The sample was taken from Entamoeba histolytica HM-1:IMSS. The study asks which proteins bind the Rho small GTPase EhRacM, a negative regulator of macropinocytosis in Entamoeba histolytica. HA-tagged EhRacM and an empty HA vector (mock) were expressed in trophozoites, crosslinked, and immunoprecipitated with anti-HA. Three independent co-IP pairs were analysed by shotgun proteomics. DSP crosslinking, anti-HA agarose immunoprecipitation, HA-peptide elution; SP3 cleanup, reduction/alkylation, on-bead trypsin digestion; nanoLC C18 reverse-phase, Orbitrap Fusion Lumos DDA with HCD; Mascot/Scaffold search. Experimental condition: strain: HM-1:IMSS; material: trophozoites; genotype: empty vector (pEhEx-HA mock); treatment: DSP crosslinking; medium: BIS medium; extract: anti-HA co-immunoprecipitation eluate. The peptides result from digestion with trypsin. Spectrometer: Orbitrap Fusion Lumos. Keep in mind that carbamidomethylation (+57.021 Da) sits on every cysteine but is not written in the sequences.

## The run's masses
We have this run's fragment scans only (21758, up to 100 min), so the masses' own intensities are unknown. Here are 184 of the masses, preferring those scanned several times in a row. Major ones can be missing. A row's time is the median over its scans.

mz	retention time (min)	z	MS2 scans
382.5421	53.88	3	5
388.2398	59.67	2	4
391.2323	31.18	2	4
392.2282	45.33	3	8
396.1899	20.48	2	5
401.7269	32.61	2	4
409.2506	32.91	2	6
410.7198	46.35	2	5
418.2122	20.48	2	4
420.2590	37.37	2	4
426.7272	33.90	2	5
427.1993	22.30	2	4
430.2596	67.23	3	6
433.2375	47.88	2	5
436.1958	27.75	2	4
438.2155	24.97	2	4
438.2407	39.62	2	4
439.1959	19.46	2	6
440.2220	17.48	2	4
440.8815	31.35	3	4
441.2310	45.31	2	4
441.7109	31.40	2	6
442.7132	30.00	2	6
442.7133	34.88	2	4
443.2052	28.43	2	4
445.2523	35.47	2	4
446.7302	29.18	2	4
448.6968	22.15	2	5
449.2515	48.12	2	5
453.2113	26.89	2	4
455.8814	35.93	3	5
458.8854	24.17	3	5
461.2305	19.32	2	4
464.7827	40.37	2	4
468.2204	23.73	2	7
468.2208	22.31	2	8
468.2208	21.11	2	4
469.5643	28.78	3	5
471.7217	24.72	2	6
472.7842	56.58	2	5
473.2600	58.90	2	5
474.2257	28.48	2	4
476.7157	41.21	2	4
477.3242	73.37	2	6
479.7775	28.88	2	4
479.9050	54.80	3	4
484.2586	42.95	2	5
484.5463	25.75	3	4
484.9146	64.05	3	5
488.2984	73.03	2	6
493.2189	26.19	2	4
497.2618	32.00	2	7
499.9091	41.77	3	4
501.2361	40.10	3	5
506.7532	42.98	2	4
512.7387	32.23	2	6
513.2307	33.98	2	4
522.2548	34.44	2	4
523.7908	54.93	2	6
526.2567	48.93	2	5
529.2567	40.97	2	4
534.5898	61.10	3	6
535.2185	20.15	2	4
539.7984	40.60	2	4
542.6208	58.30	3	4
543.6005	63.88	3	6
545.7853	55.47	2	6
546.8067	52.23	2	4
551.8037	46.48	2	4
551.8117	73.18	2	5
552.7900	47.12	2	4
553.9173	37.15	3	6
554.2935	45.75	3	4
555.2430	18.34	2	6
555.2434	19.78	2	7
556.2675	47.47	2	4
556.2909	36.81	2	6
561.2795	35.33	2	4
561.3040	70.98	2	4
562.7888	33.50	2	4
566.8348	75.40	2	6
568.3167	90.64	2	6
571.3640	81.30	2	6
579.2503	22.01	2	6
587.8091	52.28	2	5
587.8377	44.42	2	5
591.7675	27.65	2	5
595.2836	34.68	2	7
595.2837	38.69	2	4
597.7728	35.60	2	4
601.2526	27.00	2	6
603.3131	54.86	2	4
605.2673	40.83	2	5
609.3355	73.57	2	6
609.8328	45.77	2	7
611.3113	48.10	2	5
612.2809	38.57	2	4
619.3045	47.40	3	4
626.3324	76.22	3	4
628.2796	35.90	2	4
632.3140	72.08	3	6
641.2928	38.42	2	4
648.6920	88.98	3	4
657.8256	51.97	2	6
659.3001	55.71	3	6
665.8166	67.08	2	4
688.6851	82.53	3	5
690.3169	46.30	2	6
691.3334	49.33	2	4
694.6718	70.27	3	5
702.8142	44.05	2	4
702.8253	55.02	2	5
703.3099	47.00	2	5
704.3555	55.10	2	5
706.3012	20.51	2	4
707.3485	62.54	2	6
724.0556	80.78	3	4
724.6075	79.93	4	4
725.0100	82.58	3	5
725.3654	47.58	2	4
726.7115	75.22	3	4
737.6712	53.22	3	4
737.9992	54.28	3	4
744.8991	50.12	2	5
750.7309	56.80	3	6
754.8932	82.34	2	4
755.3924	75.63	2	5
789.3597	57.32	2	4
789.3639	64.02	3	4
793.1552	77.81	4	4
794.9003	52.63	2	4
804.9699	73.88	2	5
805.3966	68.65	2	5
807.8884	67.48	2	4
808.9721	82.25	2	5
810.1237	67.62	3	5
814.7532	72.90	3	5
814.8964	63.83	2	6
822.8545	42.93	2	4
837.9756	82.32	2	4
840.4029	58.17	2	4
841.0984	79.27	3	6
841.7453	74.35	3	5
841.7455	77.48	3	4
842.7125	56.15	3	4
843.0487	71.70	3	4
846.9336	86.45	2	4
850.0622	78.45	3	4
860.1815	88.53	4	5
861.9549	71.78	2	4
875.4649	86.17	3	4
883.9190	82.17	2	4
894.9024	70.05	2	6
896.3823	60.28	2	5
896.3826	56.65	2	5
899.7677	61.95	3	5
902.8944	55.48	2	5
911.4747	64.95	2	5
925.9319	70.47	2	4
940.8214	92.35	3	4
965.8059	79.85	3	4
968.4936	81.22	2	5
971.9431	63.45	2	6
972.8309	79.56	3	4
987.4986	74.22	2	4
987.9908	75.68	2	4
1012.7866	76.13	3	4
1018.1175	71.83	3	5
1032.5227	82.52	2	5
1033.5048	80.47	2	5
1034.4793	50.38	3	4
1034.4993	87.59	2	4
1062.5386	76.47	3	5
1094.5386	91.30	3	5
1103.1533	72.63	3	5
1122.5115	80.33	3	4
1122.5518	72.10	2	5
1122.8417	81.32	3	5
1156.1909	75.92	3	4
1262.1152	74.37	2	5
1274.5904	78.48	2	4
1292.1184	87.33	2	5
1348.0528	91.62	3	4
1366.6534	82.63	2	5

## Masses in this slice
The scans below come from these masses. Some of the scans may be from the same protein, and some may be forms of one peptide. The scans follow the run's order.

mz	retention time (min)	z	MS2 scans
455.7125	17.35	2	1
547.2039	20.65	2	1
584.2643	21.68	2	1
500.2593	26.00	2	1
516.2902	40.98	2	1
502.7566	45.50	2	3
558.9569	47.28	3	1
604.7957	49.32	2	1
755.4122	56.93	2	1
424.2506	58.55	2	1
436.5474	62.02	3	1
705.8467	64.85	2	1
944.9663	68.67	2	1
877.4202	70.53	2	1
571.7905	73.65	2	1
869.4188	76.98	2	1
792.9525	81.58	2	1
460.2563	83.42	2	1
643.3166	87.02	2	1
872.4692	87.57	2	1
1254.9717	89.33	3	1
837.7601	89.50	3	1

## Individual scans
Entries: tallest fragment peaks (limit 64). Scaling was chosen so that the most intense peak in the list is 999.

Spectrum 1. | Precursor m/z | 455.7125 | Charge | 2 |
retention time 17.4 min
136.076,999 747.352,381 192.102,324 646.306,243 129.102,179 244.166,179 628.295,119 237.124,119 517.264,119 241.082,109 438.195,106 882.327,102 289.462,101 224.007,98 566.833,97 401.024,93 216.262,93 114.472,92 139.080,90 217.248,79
Peptide call: YTEEGSPK
Confidence: very strong
Fragment annotation: 129.102 [y1-18] | 136.076 [imm. Y] | 237.124 [a2] | 244.166 [y2] | 517.264 [y5] | 628.295 [y6-18] | 646.306 [y6] | 747.352 [y7]

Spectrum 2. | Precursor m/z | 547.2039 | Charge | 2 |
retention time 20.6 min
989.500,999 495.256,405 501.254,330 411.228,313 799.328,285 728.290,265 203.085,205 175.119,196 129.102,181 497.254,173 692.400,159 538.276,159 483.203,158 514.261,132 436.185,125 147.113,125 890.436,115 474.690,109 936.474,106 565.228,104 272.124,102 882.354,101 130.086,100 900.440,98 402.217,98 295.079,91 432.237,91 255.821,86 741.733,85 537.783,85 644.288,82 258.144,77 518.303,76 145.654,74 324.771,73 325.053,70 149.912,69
Peptide call: M[Oxidation]M[Oxidation]AYECEK
Confidence: very strong
Fragment annotation: 129.102 [y1-18] | 130.086 [y1-17] | 147.113 [y1] | 258.144 [y2-18] | 295.079 [b2] | 436.185 [y3] | 565.228 [y4] | 728.290 [y5] | 799.328 [y6]

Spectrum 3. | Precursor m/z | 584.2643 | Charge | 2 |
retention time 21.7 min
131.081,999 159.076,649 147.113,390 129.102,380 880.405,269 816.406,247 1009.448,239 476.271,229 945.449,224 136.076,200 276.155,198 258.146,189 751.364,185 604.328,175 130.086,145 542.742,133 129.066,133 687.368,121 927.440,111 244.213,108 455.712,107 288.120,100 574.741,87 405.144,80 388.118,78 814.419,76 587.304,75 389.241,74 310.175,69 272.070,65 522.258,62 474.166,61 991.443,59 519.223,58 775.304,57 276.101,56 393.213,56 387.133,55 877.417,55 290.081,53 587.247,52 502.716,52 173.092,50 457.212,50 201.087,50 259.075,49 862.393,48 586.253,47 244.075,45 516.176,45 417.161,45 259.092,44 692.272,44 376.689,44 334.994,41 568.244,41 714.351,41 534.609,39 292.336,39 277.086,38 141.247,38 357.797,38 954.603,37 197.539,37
Peptide call: SAEEM[Oxidation]QSIEK
Confidence: very strong
Fragment annotation: 129.102 [y1-18] | 130.086 [y1-17] | 131.081 [a2] | 147.113 [y1] | 159.076 [b2] | 173.092 [internal AE-28] | 201.087 [internal AE] | 258.146 [y2-18] | 259.075 [internal EM[Oxidation]-18] | 259.092 [internal EE] | 276.101 [internal M[Oxidation]Q] | 276.155 [y2] | 277.086 [internal EM[Oxidation]] | 288.120 [b3] | 387.133 [internal EM[Oxidation]Q-18] | 389.241 [y3] | 405.144 [internal EM[Oxidation]Q] | 417.161 [b4] | 476.271 [y4] | 587.304 [y5-17] | 604.328 [y5] | 687.368 [y6-64] | 751.364 [y6] | 816.406 [y7-64] | 862.393 [y7-18] | 880.405 [y7] | 945.449 [y8-64] | 991.443 [y8-18] | 1009.448 [y8]
Likely interfering peptide: ECYKEM[Oxidation]YK [z=2] - 290.081 [b2] | 310.175 [y2] | 457.212 [y3] | 586.253 [y4] | 714.351 [y5] | 877.417 [y6]

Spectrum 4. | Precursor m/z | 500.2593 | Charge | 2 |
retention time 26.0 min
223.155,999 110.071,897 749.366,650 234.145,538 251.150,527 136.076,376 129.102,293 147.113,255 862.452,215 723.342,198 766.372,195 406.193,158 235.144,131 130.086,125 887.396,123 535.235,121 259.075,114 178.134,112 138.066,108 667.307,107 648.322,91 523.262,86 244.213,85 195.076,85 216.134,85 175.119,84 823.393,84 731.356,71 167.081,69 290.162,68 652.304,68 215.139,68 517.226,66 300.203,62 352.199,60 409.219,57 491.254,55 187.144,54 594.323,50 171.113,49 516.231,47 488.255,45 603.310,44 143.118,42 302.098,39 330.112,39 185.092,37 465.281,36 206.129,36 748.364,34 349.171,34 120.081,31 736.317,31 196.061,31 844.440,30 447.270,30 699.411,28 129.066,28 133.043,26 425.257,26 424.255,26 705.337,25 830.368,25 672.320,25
Peptide call: HITLEGDSK
Confidence: very strong
Fragment annotation: 110.071 [imm. H] | 129.102 [y1-18] | 130.086 [y1-17] | 147.113 [y1] | 187.144 [internal IT-28] | 215.139 [internal IT] | 216.134 [y2-18] | 223.155 [a2] | 234.145 [y2] | 251.150 [b2] | 302.098 [internal EGD] | 349.171 [y3] | 352.199 [b3] | 406.193 [y4] | 447.270 [b4-18] | 465.281 [b4] | 491.254 [precursor-18^2] | 517.226 [y5-18] | 535.235 [y5] | 594.323 [b5] | 648.322 [y6] | 731.356 [y7-18] | 748.364 [b7-18] | 749.366 [y7] | 766.372 [b7] | 844.440 [y8-18] | 862.452 [y8]

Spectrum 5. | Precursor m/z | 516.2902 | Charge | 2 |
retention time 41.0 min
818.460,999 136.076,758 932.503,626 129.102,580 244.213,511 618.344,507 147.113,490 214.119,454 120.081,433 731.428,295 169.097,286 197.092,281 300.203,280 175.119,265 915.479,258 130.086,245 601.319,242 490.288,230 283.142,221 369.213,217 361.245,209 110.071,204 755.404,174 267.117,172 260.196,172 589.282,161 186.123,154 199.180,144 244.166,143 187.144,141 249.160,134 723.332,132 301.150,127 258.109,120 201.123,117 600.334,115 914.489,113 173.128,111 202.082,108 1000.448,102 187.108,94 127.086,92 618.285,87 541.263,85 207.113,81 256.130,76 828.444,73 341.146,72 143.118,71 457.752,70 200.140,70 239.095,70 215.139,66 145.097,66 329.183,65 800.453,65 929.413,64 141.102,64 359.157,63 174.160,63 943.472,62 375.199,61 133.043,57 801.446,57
Peptide call: VNSLQETLK
Confidence: very strong
Fragment annotation: 129.102 [y1-18] | 130.086 [y1-17] | 147.113 [y1] | 173.128 [internal SL-28] | 186.123 [a2] | 187.144 [internal TL-28] | 197.092 [b2-17] | 201.123 [internal SL] | 202.082 [internal NS] | 214.119 [b2] | 215.139 [internal TL] | 258.109 [internal QE] | 260.196 [y2] | 283.142 [b3-18] | 301.150 [b3] | 329.183 [internal SLQ] | 341.146 [internal QET-18] | 359.157 [internal QET] | 361.245 [y3] | 457.752 [y8-18^2] | 490.288 [y4] | 600.334 [y5-18] | 601.319 [y5-17] | 618.344 [y5] | 731.428 [y6] | 800.453 [y7-18] | 818.460 [y7] | 914.489 [y8-18] | 915.479 [y8-17] | 932.503 [y8]

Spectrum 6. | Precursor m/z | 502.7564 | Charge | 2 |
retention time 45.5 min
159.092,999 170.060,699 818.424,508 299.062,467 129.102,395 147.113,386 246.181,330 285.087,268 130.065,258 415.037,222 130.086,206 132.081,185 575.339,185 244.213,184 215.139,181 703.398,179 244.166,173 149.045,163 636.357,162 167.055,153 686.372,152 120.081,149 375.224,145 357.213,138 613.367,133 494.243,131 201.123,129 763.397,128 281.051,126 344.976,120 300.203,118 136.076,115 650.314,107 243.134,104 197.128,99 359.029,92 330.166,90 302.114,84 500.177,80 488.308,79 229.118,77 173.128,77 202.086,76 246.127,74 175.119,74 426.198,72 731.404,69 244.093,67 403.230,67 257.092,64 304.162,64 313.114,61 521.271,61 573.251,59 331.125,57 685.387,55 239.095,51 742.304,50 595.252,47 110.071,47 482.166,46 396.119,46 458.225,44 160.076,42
Peptide call: WDQSIEVK
Confidence: very strong
Fragment annotation: 129.102 [y1-18] | 130.086 [y1-17] | 147.113 [y1] | 159.092 [imm. W] | 246.181 [y2] | 302.114 [b2] | 313.114 [internal DQS-18] | 330.166 [internal SIE] | 331.125 [internal DQS] | 357.213 [y3-18] | 375.224 [y3] | 458.225 [internal QSIE] | 488.308 [y4] | 494.243 [precursor-17^2] | 500.177 [b4-17] | 575.339 [y5] | 685.387 [y6-18] | 686.372 [y6-17] | 703.398 [y6] | 742.304 [b6-17] | 818.424 [y7]

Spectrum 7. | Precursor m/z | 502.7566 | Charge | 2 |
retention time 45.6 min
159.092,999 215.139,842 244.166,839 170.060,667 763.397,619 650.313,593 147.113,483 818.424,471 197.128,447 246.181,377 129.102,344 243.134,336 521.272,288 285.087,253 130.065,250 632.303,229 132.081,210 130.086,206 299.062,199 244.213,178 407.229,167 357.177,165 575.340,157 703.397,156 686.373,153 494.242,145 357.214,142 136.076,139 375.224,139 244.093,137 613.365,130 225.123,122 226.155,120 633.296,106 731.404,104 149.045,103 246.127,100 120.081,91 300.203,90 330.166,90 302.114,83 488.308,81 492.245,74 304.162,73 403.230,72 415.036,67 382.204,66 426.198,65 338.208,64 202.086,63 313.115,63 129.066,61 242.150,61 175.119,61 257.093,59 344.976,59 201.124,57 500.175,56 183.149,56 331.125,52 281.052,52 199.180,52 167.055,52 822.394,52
Same precursor as scan 6 and at about the same time. Shared peaks include that scan's b2, y1, y2, y3, y4, y5, y6 and y7.
Peptide call: WDQSIEVK
Confidence: very strong
Fragment annotation: 129.102 [y1-18] | 130.086 [y1-17] | 147.113 [y1] | 159.092 [imm. W] | 246.181 [y2] | 302.114 [b2] | 313.115 [internal DQS-18] | 330.166 [internal SIE] | 331.125 [internal DQS] | 357.214 [y3-18] | 375.224 [y3] | 488.308 [y4] | 494.242 [precursor-17^2] | 500.175 [b4-17] | 575.340 [y5] | 686.373 [y6-17] | 703.397 [y6] | 818.424 [y7]
Likely interfering peptide: ELLENYPK [z=2] - 243.134 [b2] | 244.166 [y2] | 407.229 [y3] | 521.272 [y4] | 650.313 [y5] | 763.397 [y6]

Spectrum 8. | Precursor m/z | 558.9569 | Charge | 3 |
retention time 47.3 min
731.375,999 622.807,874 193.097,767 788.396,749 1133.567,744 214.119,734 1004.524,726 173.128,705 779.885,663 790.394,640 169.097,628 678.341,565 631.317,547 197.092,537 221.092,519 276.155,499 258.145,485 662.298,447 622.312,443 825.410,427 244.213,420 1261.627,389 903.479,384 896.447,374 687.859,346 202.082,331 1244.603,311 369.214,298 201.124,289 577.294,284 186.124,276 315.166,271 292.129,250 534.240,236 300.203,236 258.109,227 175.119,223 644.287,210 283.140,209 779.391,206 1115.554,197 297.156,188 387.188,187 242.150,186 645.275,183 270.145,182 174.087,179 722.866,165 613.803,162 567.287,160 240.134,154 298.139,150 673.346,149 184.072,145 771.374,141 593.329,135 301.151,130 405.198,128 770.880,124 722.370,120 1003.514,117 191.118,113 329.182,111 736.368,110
Relative to scan 5, this peptide measures about 643.28 Da heavier. Shared peaks include scan 5's b2 and b3. Moved by the same mass: that scan's y1 to 790.394 (y6 here), y2 to 903.479 (y7 here), y3 to 1004.524 (y8 here), y4 to 1133.567 (y9 here), y5 to 1261.627 (y10 here).
Peptide call: VNSLQETLKQEEEK
Confidence: very strong
Fragment annotation: 173.128 [internal SL-28] | 174.087 [internal NS-28] | 184.072 [internal NS-18] | 186.124 [a2] | 197.092 [b2-17] | 201.124 [internal SL] | 202.082 [internal NS] | 214.119 [b2] | 242.150 [internal LQ] | 258.109 [internal QE] | 258.145 [y2-18] | 276.155 [y2] | 283.140 [b3-18] | 297.156 [internal NSL-18] | 301.151 [b3] | 315.166 [internal NSL] | 329.182 [internal SLQ] | 387.188 [y3-18] | 405.198 [y3] | 534.240 [y4] | 567.287 [y9^2] | 622.312 [y10-18^2] | 622.807 [y10-17^2] | 631.317 [y10^2] | 644.287 [y5-18] | 645.275 [y5-17] | 662.298 [y5] | 687.859 [y11^2] | 722.370 [y12-18^2] | 722.866 [y12-17^2] | 731.375 [y12^2] | 779.391 [y13-18^2] | 779.885 [y13-17^2] | 788.396 [y13^2] | 790.394 [y6] | 903.479 [y7] | 1004.524 [y8] | 1115.554 [y9-18] | 1133.567 [y9] | 1244.603 [y10-17] | 1261.627 [y10]
Likely interfering peptide: GYAFTTTAER [z=2] - 175.119 [y1] | 221.092 [b2] | 292.129 [b3] | 577.294 [y5] | 678.341 [y6] | 825.410 [y7] | 896.447 [y8]

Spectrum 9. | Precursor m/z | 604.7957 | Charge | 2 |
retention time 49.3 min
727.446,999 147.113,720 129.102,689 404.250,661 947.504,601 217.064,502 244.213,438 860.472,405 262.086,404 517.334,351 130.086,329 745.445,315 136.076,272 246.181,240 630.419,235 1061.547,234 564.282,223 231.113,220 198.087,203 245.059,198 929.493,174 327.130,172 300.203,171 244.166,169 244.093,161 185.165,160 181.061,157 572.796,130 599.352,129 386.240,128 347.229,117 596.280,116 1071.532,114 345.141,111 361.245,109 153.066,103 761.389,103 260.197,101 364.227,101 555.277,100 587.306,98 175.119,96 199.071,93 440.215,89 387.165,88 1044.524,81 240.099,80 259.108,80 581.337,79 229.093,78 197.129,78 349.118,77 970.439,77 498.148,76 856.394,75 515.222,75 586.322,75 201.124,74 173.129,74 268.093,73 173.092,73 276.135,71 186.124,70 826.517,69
Peptide call: M[Oxidation]NSDDLLGTVK
Confidence: very strong
Fragment annotation: 129.102 [y1-18] | 130.086 [y1-17] | 147.113 [y1] | 173.129 [internal TV-28] | 198.087 [b2-64] | 201.124 [internal TV] | 245.059 [b2-17] | 246.181 [y2] | 262.086 [b2] | 347.229 [y3] | 349.118 [b3] | 386.240 [y4-18] | 404.250 [y4] | 517.334 [y5] | 572.796 [precursor-64^2] | 596.280 [precursor-17^2] | 630.419 [y6] | 745.445 [y7] | 860.472 [y8] | 929.493 [y9-18] | 947.504 [y9] | 1044.524 [y10-17] | 1061.547 [y10]

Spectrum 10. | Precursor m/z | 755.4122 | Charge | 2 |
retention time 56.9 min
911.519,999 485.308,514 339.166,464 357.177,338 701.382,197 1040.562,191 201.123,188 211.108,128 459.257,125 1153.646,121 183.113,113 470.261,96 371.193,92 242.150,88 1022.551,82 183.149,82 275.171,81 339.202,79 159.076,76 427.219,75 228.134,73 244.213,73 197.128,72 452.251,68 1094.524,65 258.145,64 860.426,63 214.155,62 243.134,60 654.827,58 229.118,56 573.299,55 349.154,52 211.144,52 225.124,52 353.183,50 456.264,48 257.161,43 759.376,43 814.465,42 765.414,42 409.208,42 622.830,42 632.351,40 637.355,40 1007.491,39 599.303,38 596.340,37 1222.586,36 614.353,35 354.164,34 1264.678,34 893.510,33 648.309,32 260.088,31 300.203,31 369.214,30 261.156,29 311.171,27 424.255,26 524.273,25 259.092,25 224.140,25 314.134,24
Peptide call: EVQLEPISEPIQK
Confidence: very strong
Fragment annotation: 183.149 [internal PI-28] | 201.123 [a2] | 211.108 [b2-18] | 211.144 [internal PI] | 214.155 [internal QL-28] | 225.124 [internal LE-18] | 228.134 [internal VQ] | 229.118 [b2] | 242.150 [internal QL] | 243.134 [internal LE] | 257.161 [y2-18] | 258.145 [y2-17] | 275.171 [y2] | 314.134 [internal SEP] | 339.166 [b3-18] | 339.202 [internal PIQ] | 353.183 [internal QLE-18] | 357.177 [b3] | 371.193 [internal QLE] | 427.219 [internal EPIS] | 452.251 [b4-18] | 456.264 [y8^2] | 470.261 [b4] | 485.308 [y4] | 524.273 [internal PISEP] | 596.340 [y5-18] | 599.303 [b5] | 614.353 [y5] | 632.351 [y11-18^2] | 637.355 [internal PISEPI] | 701.382 [y6] | 814.465 [y7] | 893.510 [y8-18] | 911.519 [y8] | 1022.551 [y9-18] | 1040.562 [y9] | 1153.646 [y10] | 1264.678 [y11-17]

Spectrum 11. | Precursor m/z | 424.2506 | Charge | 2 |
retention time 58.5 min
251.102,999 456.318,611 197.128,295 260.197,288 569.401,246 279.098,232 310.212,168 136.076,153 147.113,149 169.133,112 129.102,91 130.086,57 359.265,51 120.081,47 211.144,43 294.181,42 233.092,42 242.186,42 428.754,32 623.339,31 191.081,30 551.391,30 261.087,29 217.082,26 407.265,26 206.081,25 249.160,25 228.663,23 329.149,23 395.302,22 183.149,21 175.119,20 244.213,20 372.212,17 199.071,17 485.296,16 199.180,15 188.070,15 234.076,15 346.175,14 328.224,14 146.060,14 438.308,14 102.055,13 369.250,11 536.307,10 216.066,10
Peptide call: DYIPVLK
Confidence: very strong
Fragment annotation: 129.102 [y1-18] | 130.086 [y1-17] | 136.076 [imm. Y] | 147.113 [y1] | 169.133 [internal PV-28] | 183.149 [internal IP-28] | 197.128 [internal PV] | 211.144 [internal IP] | 228.663 [y4^2] | 242.186 [y2-18] | 251.102 [a2] | 260.197 [y2] | 261.087 [b2-18] | 279.098 [b2] | 310.212 [internal IPV] | 359.265 [y3] | 438.308 [y4-18] | 456.318 [y4] | 569.401 [y5]

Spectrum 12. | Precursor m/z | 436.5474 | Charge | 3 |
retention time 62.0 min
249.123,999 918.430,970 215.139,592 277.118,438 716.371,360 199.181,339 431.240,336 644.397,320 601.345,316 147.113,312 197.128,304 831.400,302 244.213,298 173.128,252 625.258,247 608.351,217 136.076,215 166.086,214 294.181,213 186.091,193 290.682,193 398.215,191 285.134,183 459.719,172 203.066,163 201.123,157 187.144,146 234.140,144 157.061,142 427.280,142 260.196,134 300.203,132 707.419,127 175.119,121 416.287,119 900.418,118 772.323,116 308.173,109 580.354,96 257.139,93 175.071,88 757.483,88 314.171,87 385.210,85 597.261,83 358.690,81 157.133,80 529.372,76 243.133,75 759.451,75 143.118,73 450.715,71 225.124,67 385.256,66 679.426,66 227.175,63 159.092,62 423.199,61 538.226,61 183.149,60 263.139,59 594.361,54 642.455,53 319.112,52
Peptide call: FEISDDGLHFK
Confidence: very strong
Fragment annotation: 147.113 [y1] | 249.123 [a2] | 277.118 [b2] | 294.181 [y2] | 308.173 [internal GLH] | 358.690 [y6^2] | 423.199 [internal DGLH] | 431.240 [y3] | 450.715 [y8-18^2] | 459.719 [y8^2] | 601.345 [y5] | 716.371 [y6] | 831.400 [y7] | 900.418 [y8-18] | 918.430 [y8]

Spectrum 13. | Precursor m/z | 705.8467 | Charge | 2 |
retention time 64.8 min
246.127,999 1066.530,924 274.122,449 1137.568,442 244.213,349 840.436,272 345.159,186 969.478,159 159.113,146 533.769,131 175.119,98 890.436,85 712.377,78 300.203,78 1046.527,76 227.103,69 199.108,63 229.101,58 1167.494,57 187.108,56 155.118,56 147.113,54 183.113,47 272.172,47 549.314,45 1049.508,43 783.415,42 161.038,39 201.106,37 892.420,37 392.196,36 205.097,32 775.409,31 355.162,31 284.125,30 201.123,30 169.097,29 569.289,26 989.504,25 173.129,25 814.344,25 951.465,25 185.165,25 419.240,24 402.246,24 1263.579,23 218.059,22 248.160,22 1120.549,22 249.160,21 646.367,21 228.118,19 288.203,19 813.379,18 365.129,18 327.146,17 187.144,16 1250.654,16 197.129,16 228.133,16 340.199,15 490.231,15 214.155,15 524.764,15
Peptide call: CIAPEGAYFNLR
Confidence: very strong
Fragment annotation: 169.097 [internal AP] | 175.119 [y1] | 199.108 [internal PE-28] | 227.103 [internal PE] | 228.133 [internal NL] | 246.127 [a2] | 274.122 [b2] | 284.125 [internal PEG] | 288.203 [y2] | 327.146 [b3-18] | 345.159 [b3] | 355.162 [internal APEG] | 402.246 [y3] | 524.764 [y9-18^2] | 533.769 [y9^2] | 549.314 [y4] | 569.289 [y10^2] | 712.377 [y5] | 783.415 [y6] | 840.436 [y7] | 951.465 [y8-18] | 969.478 [y8] | 1049.508 [y9-17] | 1066.530 [y9] | 1120.549 [y10-17] | 1137.568 [y10] | 1250.654 [y11]
Likely interfering peptide: FGCGVDENLFPR [z=2] - 205.097 [b2] | 272.172 [y2] | 365.129 [b3] | 419.240 [y3] | 646.367 [y5] | 775.409 [y6] | 890.436 [y7] | 989.504 [y8] | 1046.527 [y9] | 1263.579 [y11]

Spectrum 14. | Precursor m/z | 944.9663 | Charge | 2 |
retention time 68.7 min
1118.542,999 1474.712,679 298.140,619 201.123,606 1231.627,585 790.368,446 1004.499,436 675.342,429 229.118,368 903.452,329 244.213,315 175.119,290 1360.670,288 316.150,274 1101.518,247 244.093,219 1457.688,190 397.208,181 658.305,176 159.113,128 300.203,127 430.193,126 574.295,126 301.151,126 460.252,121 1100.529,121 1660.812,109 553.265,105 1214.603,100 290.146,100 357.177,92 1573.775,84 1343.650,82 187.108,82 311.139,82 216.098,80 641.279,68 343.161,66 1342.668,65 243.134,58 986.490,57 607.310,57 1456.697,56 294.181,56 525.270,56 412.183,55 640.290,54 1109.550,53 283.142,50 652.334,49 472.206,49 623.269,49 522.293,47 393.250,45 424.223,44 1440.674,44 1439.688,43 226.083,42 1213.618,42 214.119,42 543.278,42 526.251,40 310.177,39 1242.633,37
Peptide call: DISVNELNTLDTNGLDR
Confidence: very strong
Fragment annotation: 159.113 [internal SV-28] | 175.119 [y1] | 187.108 [internal SV] | 201.123 [a2] | 214.119 [internal VN] | 216.098 [internal NT] | 226.083 [internal NE-18] | 229.118 [b2] | 243.134 [internal EL] | 244.093 [internal NE] | 283.142 [internal SVN-18] | 290.146 [y2] | 298.140 [b3-18] | 301.151 [internal SVN] | 316.150 [b3] | 343.161 [internal VNE] | 357.177 [internal NEL] | 397.208 [b4-18] | 430.193 [internal SVNE] | 460.252 [y4] | 574.295 [y5] | 607.310 [y11-18^2] | 640.290 [b6-18] | 641.279 [b6-17] | 658.305 [b6] | 675.342 [y6] | 790.368 [y7] | 903.452 [y8] | 1004.499 [y9] | 1100.529 [y10-18] | 1101.518 [y10-17] | 1118.542 [y10] | 1213.618 [y11-18] | 1231.627 [y11] | 1342.668 [y12-18] | 1343.650 [y12-17] | 1360.670 [y12] | 1456.697 [y13-18] | 1457.688 [y13-17] | 1474.712 [y13] | 1573.775 [y14] | 1660.812 [y15]

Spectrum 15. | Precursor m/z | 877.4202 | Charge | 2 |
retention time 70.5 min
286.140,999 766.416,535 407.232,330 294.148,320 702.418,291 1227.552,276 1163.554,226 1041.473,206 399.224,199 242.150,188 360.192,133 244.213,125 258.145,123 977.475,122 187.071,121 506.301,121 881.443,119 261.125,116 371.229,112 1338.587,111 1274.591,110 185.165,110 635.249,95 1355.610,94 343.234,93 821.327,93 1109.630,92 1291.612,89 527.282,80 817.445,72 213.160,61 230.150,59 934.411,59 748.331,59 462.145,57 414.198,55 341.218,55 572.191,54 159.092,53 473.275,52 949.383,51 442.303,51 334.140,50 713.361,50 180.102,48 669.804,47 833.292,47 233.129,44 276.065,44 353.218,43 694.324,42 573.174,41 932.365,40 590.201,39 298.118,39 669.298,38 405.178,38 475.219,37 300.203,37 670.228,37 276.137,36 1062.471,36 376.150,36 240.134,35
Peptide call: ADVIQWCDPYVIM[Oxidation]K
Confidence: very strong
Fragment annotation: 159.092 [imm. W] | 185.165 [internal VI-28] | 187.071 [b2] | 213.160 [internal VI] | 230.150 [y2-64] | 233.129 [internal PY-28] | 242.150 [internal IQ] | 258.145 [a3] | 261.125 [internal PY] | 276.065 [internal CD] | 276.137 [y2-18] | 286.140 [b3] | 294.148 [y2] | 341.218 [internal VIQ] | 343.234 [y3-64] | 360.192 [internal PYV] | 371.229 [a4] | 376.150 [internal DPY] | 399.224 [b4] | 407.232 [y3] | 442.303 [y4-64] | 462.145 [internal WCD] | 473.275 [internal PYVI] | 475.219 [internal DPYV] | 506.301 [y4] | 527.282 [b5] | 590.201 [internal QWCD] | 669.298 [y10-18^2] | 669.804 [y10-18^2 M+1] | 702.418 [y6-64] | 713.361 [b6] | 766.416 [y6] | 817.445 [y7-64] | 881.443 [y7] | 977.475 [y8-64] | 1041.473 [y8] | 1163.554 [y9-64] | 1227.552 [y9] | 1291.612 [y10-64] | 1338.587 [y10-17] | 1355.610 [y10]

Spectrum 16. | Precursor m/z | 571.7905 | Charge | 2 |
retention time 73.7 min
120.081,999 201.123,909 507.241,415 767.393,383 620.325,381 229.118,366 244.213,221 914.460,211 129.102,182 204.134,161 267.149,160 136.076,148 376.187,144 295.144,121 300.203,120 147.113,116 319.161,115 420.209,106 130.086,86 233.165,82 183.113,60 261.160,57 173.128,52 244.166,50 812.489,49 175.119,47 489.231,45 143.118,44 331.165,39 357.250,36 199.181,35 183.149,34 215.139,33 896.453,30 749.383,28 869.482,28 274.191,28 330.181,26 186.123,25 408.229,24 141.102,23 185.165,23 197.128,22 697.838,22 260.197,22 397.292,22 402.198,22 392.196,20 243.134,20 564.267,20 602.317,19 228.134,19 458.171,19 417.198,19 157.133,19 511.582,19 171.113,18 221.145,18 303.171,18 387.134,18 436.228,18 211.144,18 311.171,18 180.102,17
Peptide call: DLFFISTDGK
Confidence: very strong
Fragment annotation: 120.081 [imm. F] | 129.102 [y1-18] | 130.086 [y1-17] | 147.113 [y1] | 186.123 [y2-18] | 201.123 [a2] | 204.134 [y2] | 229.118 [b2] | 233.165 [internal LF-28] | 261.160 [internal LF] | 267.149 [internal FF-28] | 295.144 [internal FF] | 319.161 [y3] | 376.187 [b3] | 402.198 [y4-18] | 408.229 [internal LFF] | 417.198 [internal ISTD] | 420.209 [y4] | 489.231 [y5-18] | 507.241 [y5] | 602.317 [y6-18] | 620.325 [y6] | 749.383 [y7-18] | 767.393 [y7] | 896.453 [y8-18] | 914.460 [y8]

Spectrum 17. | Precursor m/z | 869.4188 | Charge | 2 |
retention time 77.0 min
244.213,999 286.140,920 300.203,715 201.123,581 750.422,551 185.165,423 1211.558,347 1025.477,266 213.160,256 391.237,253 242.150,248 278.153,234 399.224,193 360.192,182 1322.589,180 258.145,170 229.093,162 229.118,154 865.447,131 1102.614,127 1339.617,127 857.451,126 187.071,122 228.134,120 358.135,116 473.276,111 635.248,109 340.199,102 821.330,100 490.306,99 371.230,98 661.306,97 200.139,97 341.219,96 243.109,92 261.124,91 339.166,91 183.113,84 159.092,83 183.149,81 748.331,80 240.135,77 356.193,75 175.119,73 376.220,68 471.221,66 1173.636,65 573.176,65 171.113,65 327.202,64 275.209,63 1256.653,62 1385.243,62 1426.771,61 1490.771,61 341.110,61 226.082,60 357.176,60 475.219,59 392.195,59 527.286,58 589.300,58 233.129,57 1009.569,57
Against scan 15, this peptide measures about 16.00 Da lighter. The peaks in common include that scan's b2, b3, b4 and b5. Shifted by that mass: scan 15's y2 to 278.153, y3 to 391.237, y4 to 490.306, y6 to 750.422, y7 to 865.447.
Peptide call: ADVIQWCDPYVIMK
Confidence: very strong
Fragment annotation: 159.092 [imm. W] | 187.071 [b2] | 258.145 [a3] | 261.124 [y2-17] | 278.153 [y2] | 286.140 [b3] | 341.219 [internal VIQ] | 360.192 [internal PYV] | 371.230 [a4] | 376.220 [internal YVI] | 391.237 [y3] | 399.224 [b4] | 473.276 [y4-17] | 475.219 [internal DPYV] | 490.306 [y4] | 527.286 [b5] | 661.306 [y10-18^2] | 750.422 [y6] | 865.447 [y7] | 1025.477 [y8] | 1211.558 [y9] | 1322.589 [y10-17] | 1339.617 [y10]

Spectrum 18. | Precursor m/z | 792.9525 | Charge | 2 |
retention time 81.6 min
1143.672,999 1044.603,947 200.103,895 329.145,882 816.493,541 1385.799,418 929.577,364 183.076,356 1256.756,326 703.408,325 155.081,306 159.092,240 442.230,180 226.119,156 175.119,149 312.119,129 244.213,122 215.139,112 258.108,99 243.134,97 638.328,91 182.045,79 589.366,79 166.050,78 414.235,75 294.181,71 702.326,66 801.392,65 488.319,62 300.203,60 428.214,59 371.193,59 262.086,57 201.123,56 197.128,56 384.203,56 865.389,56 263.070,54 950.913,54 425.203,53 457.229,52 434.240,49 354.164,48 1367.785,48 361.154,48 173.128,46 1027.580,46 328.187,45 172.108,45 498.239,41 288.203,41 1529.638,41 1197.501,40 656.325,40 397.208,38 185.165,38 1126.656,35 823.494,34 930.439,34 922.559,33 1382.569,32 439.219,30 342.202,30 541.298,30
Peptide call: AQEIVDIINTSLLR
Confidence: very strong
Fragment annotation: 172.108 [a2] | 173.128 [internal SL-28] | 175.119 [y1] | 183.076 [b2-17] | 200.103 [b2] | 201.123 [internal SL] | 215.139 [internal EI-28] | 243.134 [internal EI] | 258.108 [internal QE] | 288.203 [y2] | 312.119 [b3-17] | 328.187 [internal IVD] | 329.145 [b3] | 342.202 [internal EIV] | 371.193 [internal QEI] | 414.235 [a4] | 425.203 [b4-17] | 442.230 [b4] | 457.229 [internal EIVD] | 488.319 [y4] | 541.298 [b5] | 589.366 [y5] | 656.325 [b6] | 703.408 [y6] | 816.493 [y7] | 929.577 [y8] | 1027.580 [y9-17] | 1044.603 [y9] | 1143.672 [y10] | 1256.756 [y11] | 1367.785 [y12-18] | 1385.799 [y12]

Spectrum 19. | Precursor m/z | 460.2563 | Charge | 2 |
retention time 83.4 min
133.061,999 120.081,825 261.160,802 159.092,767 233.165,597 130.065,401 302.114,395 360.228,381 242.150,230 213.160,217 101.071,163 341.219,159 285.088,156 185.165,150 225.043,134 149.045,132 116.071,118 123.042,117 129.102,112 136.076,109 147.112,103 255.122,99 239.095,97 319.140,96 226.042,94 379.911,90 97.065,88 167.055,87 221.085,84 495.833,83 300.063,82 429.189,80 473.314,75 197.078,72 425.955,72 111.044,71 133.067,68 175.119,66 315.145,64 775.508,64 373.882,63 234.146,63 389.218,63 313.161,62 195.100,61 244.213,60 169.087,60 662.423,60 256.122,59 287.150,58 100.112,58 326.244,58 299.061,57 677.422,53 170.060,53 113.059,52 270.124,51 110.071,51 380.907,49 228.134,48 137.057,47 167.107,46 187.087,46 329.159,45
Peptide call: FLVLQWN
Confidence: strong
Fragment annotation: 101.071 [imm. Q] | 120.081 [imm. F] | 133.061 [y1] | 159.092 [imm. W] | 185.165 [internal LV-28] | 213.160 [internal LV] | 233.165 [a2] | 242.150 [internal LQ] | 261.160 [b2] | 287.150 [internal QW-28] | 302.114 [y2-17] | 315.145 [internal QW] | 319.140 [y2] | 326.244 [internal LVL] | 341.219 [internal VLQ] | 360.228 [b3] | 429.189 [y3-18] | 473.314 [b4]

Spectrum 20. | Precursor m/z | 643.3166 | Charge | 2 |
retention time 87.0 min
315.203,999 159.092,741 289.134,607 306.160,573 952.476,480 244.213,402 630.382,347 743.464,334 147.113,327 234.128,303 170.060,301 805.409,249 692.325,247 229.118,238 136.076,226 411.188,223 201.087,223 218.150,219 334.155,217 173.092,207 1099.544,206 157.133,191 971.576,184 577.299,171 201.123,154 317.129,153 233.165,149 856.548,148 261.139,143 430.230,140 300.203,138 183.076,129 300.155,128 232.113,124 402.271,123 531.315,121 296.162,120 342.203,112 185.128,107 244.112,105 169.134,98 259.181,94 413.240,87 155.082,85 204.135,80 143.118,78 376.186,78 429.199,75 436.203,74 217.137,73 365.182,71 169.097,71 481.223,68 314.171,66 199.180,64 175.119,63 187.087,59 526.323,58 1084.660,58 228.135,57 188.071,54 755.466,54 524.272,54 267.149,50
Peptide call: WFFIDFDPAK
Confidence: very strong
Fragment annotation: 147.113 [y1] | 159.092 [imm. W] | 201.123 [y2-17] | 218.150 [y2] | 306.160 [a2] | 315.203 [y3] | 334.155 [b2] | 376.186 [internal FID] | 430.230 [y4] | 481.223 [b3] | 577.299 [y5] | 692.325 [y6] | 805.409 [y7] | 952.476 [y8] | 1099.544 [y9]

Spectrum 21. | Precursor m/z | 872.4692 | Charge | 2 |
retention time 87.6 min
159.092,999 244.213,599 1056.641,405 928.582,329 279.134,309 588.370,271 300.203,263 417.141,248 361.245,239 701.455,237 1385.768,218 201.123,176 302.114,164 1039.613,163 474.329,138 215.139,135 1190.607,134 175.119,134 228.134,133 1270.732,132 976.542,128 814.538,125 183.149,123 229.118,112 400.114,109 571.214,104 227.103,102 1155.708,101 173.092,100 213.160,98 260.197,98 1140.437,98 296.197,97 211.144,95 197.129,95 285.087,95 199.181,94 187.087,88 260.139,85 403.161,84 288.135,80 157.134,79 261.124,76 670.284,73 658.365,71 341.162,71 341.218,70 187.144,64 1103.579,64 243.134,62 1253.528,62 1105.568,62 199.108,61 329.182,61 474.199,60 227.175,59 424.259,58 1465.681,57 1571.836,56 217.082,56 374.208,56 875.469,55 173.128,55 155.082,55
Peptide call: ATWDDVQNLLNLTIK
Confidence: very strong
Fragment annotation: 155.082 [b2-18] | 159.092 [imm. W] | 173.092 [b2] | 187.144 [internal LT-28] | 197.129 [internal LT-18] | 199.181 [internal LL-28] | 215.139 [internal LT] | 227.175 [internal LL] | 228.134 [internal VQ] | 260.139 [internal TW-28] | 260.197 [y2] | 288.135 [internal TW] | 302.114 [internal WD] | 329.182 [internal NLT] | 341.162 [b3-18] | 341.218 [internal NLL] | 361.245 [y3] | 403.161 [internal TWD] | 417.141 [internal WDD] | 474.199 [b4] | 474.329 [y4] | 571.214 [b5-18] | 588.370 [y5] | 670.284 [b6-18] | 701.455 [y6] | 814.538 [y7] | 928.582 [y8] | 1039.613 [y9-17] | 1056.641 [y9] | 1155.708 [y10] | 1270.732 [y11] | 1385.768 [y12] | 1571.836 [y13]

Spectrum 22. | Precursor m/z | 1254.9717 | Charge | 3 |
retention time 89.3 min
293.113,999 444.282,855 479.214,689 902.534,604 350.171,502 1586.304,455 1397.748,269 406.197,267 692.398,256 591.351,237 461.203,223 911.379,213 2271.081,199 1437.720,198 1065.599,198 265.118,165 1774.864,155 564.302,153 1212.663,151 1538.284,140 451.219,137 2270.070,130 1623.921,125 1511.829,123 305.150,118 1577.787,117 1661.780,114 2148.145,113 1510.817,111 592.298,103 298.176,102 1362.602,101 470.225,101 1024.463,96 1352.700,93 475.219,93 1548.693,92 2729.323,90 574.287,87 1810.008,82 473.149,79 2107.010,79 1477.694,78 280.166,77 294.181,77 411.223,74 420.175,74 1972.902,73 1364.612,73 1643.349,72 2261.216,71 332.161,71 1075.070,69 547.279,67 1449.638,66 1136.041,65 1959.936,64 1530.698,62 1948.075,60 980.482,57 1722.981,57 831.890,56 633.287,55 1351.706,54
Peptide call: SVYELPSIGDYYDIGGSHSVLLGQFYPITFPISK
Confidence: very strong
Fragment annotation: 265.118 [internal YE-28] | 280.166 [internal LPS-18] | 293.113 [internal YE] | 298.176 [internal LPS] | 332.161 [b3-18] | 350.171 [b3] | 406.197 [internal YEL] | 444.282 [y4] | 451.219 [a4] | 461.203 [b4-18] | 470.225 [internal PSIGD] | 479.214 [b4] | 564.302 [a5] | 574.287 [b5-18] | 591.351 [y5] | 592.298 [b5] | 633.287 [internal PSIGDY] | 692.398 [y6] | 902.534 [y8] | 1065.599 [y9] | 1212.663 [y10] | 1351.706 [y24^2] | 1397.748 [y12] | 1437.720 [y26^2] | 1577.787 [b29-18^2] | 1586.304 [y29^2] | 1623.921 [y14] | 1722.981 [y15] | 1810.008 [y16] | 2148.145 [y20] | 2261.216 [y21]

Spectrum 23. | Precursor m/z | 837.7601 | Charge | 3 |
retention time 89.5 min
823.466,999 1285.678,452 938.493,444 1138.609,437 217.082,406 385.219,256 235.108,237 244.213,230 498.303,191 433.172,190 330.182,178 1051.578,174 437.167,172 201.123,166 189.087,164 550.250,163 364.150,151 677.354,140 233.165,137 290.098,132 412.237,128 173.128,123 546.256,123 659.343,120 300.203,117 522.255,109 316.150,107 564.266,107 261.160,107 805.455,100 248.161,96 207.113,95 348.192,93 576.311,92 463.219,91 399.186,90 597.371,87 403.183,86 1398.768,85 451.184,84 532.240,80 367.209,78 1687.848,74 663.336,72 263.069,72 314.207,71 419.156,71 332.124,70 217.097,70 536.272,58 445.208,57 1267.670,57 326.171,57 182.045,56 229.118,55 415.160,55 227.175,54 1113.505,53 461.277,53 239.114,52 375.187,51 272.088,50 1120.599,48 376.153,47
Peptide call: TDFSLLFSSDIFSIDPEVLHTK
Confidence: very strong
Fragment annotation: 173.128 [internal SL-28] | 189.087 [a2] | 201.123 [internal SL] | 207.113 [internal FS-28] | 217.082 [b2] | 217.097 [internal FS-18] | 227.175 [internal LL] | 229.118 [internal DI] | 233.165 [internal LF-28] | 235.108 [internal FS] | 239.114 [internal HT] | 248.161 [y2] | 261.160 [internal LF] | 272.088 [internal SSD-18] | 290.098 [internal SSD] | 314.207 [internal SLL] | 316.150 [internal SDI] | 326.171 [internal IDP] | 330.182 [internal FSL-18] | 348.192 [internal FSL] | 364.150 [b3] | 367.209 [y3-18] | 385.219 [y3] | 403.183 [internal SSDI] | 412.237 [y7^2] | 433.172 [b4-18] | 437.167 [internal FSSD] | 451.184 [b4] | 461.277 [internal FSLL] | 463.219 [internal DFSL] | 498.303 [y4] | 536.272 [a5] | 546.256 [b5-18] | 564.266 [b5] | 576.311 [internal PEVLH] | 597.371 [y5] | 659.343 [b6-18] | 677.354 [b6] | 805.455 [y7-18] | 823.466 [y7] | 938.493 [y8] | 1051.578 [y9] | 1113.505 [b10] | 1120.599 [y10-18] | 1138.609 [y10] | 1267.670 [y11-18] | 1285.678 [y11] | 1398.768 [y12] | 1687.848 [y15]

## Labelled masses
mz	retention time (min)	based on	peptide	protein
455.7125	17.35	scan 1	YTEEGSPK	C2 domain containing protein (C4MA60)
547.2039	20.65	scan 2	M[Oxidation]M[Oxidation]AYECEK	Protein kinase domain containing protein (C4M987)
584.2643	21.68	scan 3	SAEEM[Oxidation]QSIEK	Uncharacterized protein (C4M4J5)
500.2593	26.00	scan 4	HITLEGDSK	Nucleoplasmin-like domain-containing protein (C4M859)
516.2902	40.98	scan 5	VNSLQETLK	C2 domain containing protein (C4MA60)
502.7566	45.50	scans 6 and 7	WDQSIEVK	C2 domain containing protein (C4MA60)
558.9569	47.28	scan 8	VNSLQETLKQEEEK	C2 domain containing protein (C4MA60)
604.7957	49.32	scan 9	M[Oxidation]NSDDLLGTVK	C2 domain containing protein (C4MA60)
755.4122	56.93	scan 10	EVQLEPISEPIQK	Uncharacterized protein (C4LTI1)
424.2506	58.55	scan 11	DYIPVLK	C2 domain containing protein (C4MA60)
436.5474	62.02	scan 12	FEISDDGLHFK	Uncharacterized protein (C4LTI1)
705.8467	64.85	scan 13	CIAPEGAYFNLR	Nucleoplasmin-like domain-containing protein (C4M859)
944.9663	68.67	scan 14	DISVNELNTLDTNGLDR	Uncharacterized protein (C4M4J5)
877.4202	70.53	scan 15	ADVIQWCDPYVIM[Oxidation]K	C2 domain containing protein (C4MA60)
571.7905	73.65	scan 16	DLFFISTDGK	Protein kinase domain containing protein (C4M987)
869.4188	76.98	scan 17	ADVIQWCDPYVIMK	C2 domain containing protein (C4MA60)
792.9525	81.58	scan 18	AQEIVDIINTSLLR	Uncharacterized protein (C4LTI1)
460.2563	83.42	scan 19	FLVLQWN	C2 domain containing protein (C4MA60)
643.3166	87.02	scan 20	WFFIDFDPAK	Protein kinase domain containing protein (C4M987)
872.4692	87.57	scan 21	ATWDDVQNLLNLTIK	Protein kinase domain containing protein (C4M987)
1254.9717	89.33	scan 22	SVYELPSIGDYYDIGGSHSVLLGQFYPITFPISK	C2 domain containing protein (C4MA60)
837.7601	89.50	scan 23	TDFSLLFSSDIFSIDPEVLHTK	C2 domain containing protein (C4MA60)

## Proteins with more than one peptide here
- Scans 1, 5, 6, 7, 8, 9, 11, 15, 17, 19, 22 and 23: 10 peptides of C2 domain containing protein (EHI_069950, C4MA60). These scans cover residues 14-35, 50-57, 73-83, 134-147, 154-160, 166-187 and 282-322 of its 322 residues.
- Scans 2, 16, 20 and 21: 4 peptides of Protein kinase domain containing protein (EHI_119930, C4M987). These scans cover residues 154-163, 233-242, 526-533 and 535-549 of its 671 residues.
- Scans 3 and 14: 2 peptides of Uncharacterized protein (EHI_139050, C4M4J5). These scans cover residues 44-53 and 96-112 of its 153 residues.
- Scans 4 and 13: 2 peptides of Nucleoplasmin-like domain-containing protein (EHI_052040, C4M859). These scans cover residues 16-36 of its 202 residues.
- Scans 10, 12 and 18: 3 peptides of Uncharacterized protein (EHI_011850, C4LTI1). These scans cover residues 39-52, 187-199 and 307-317 of its 336 residues.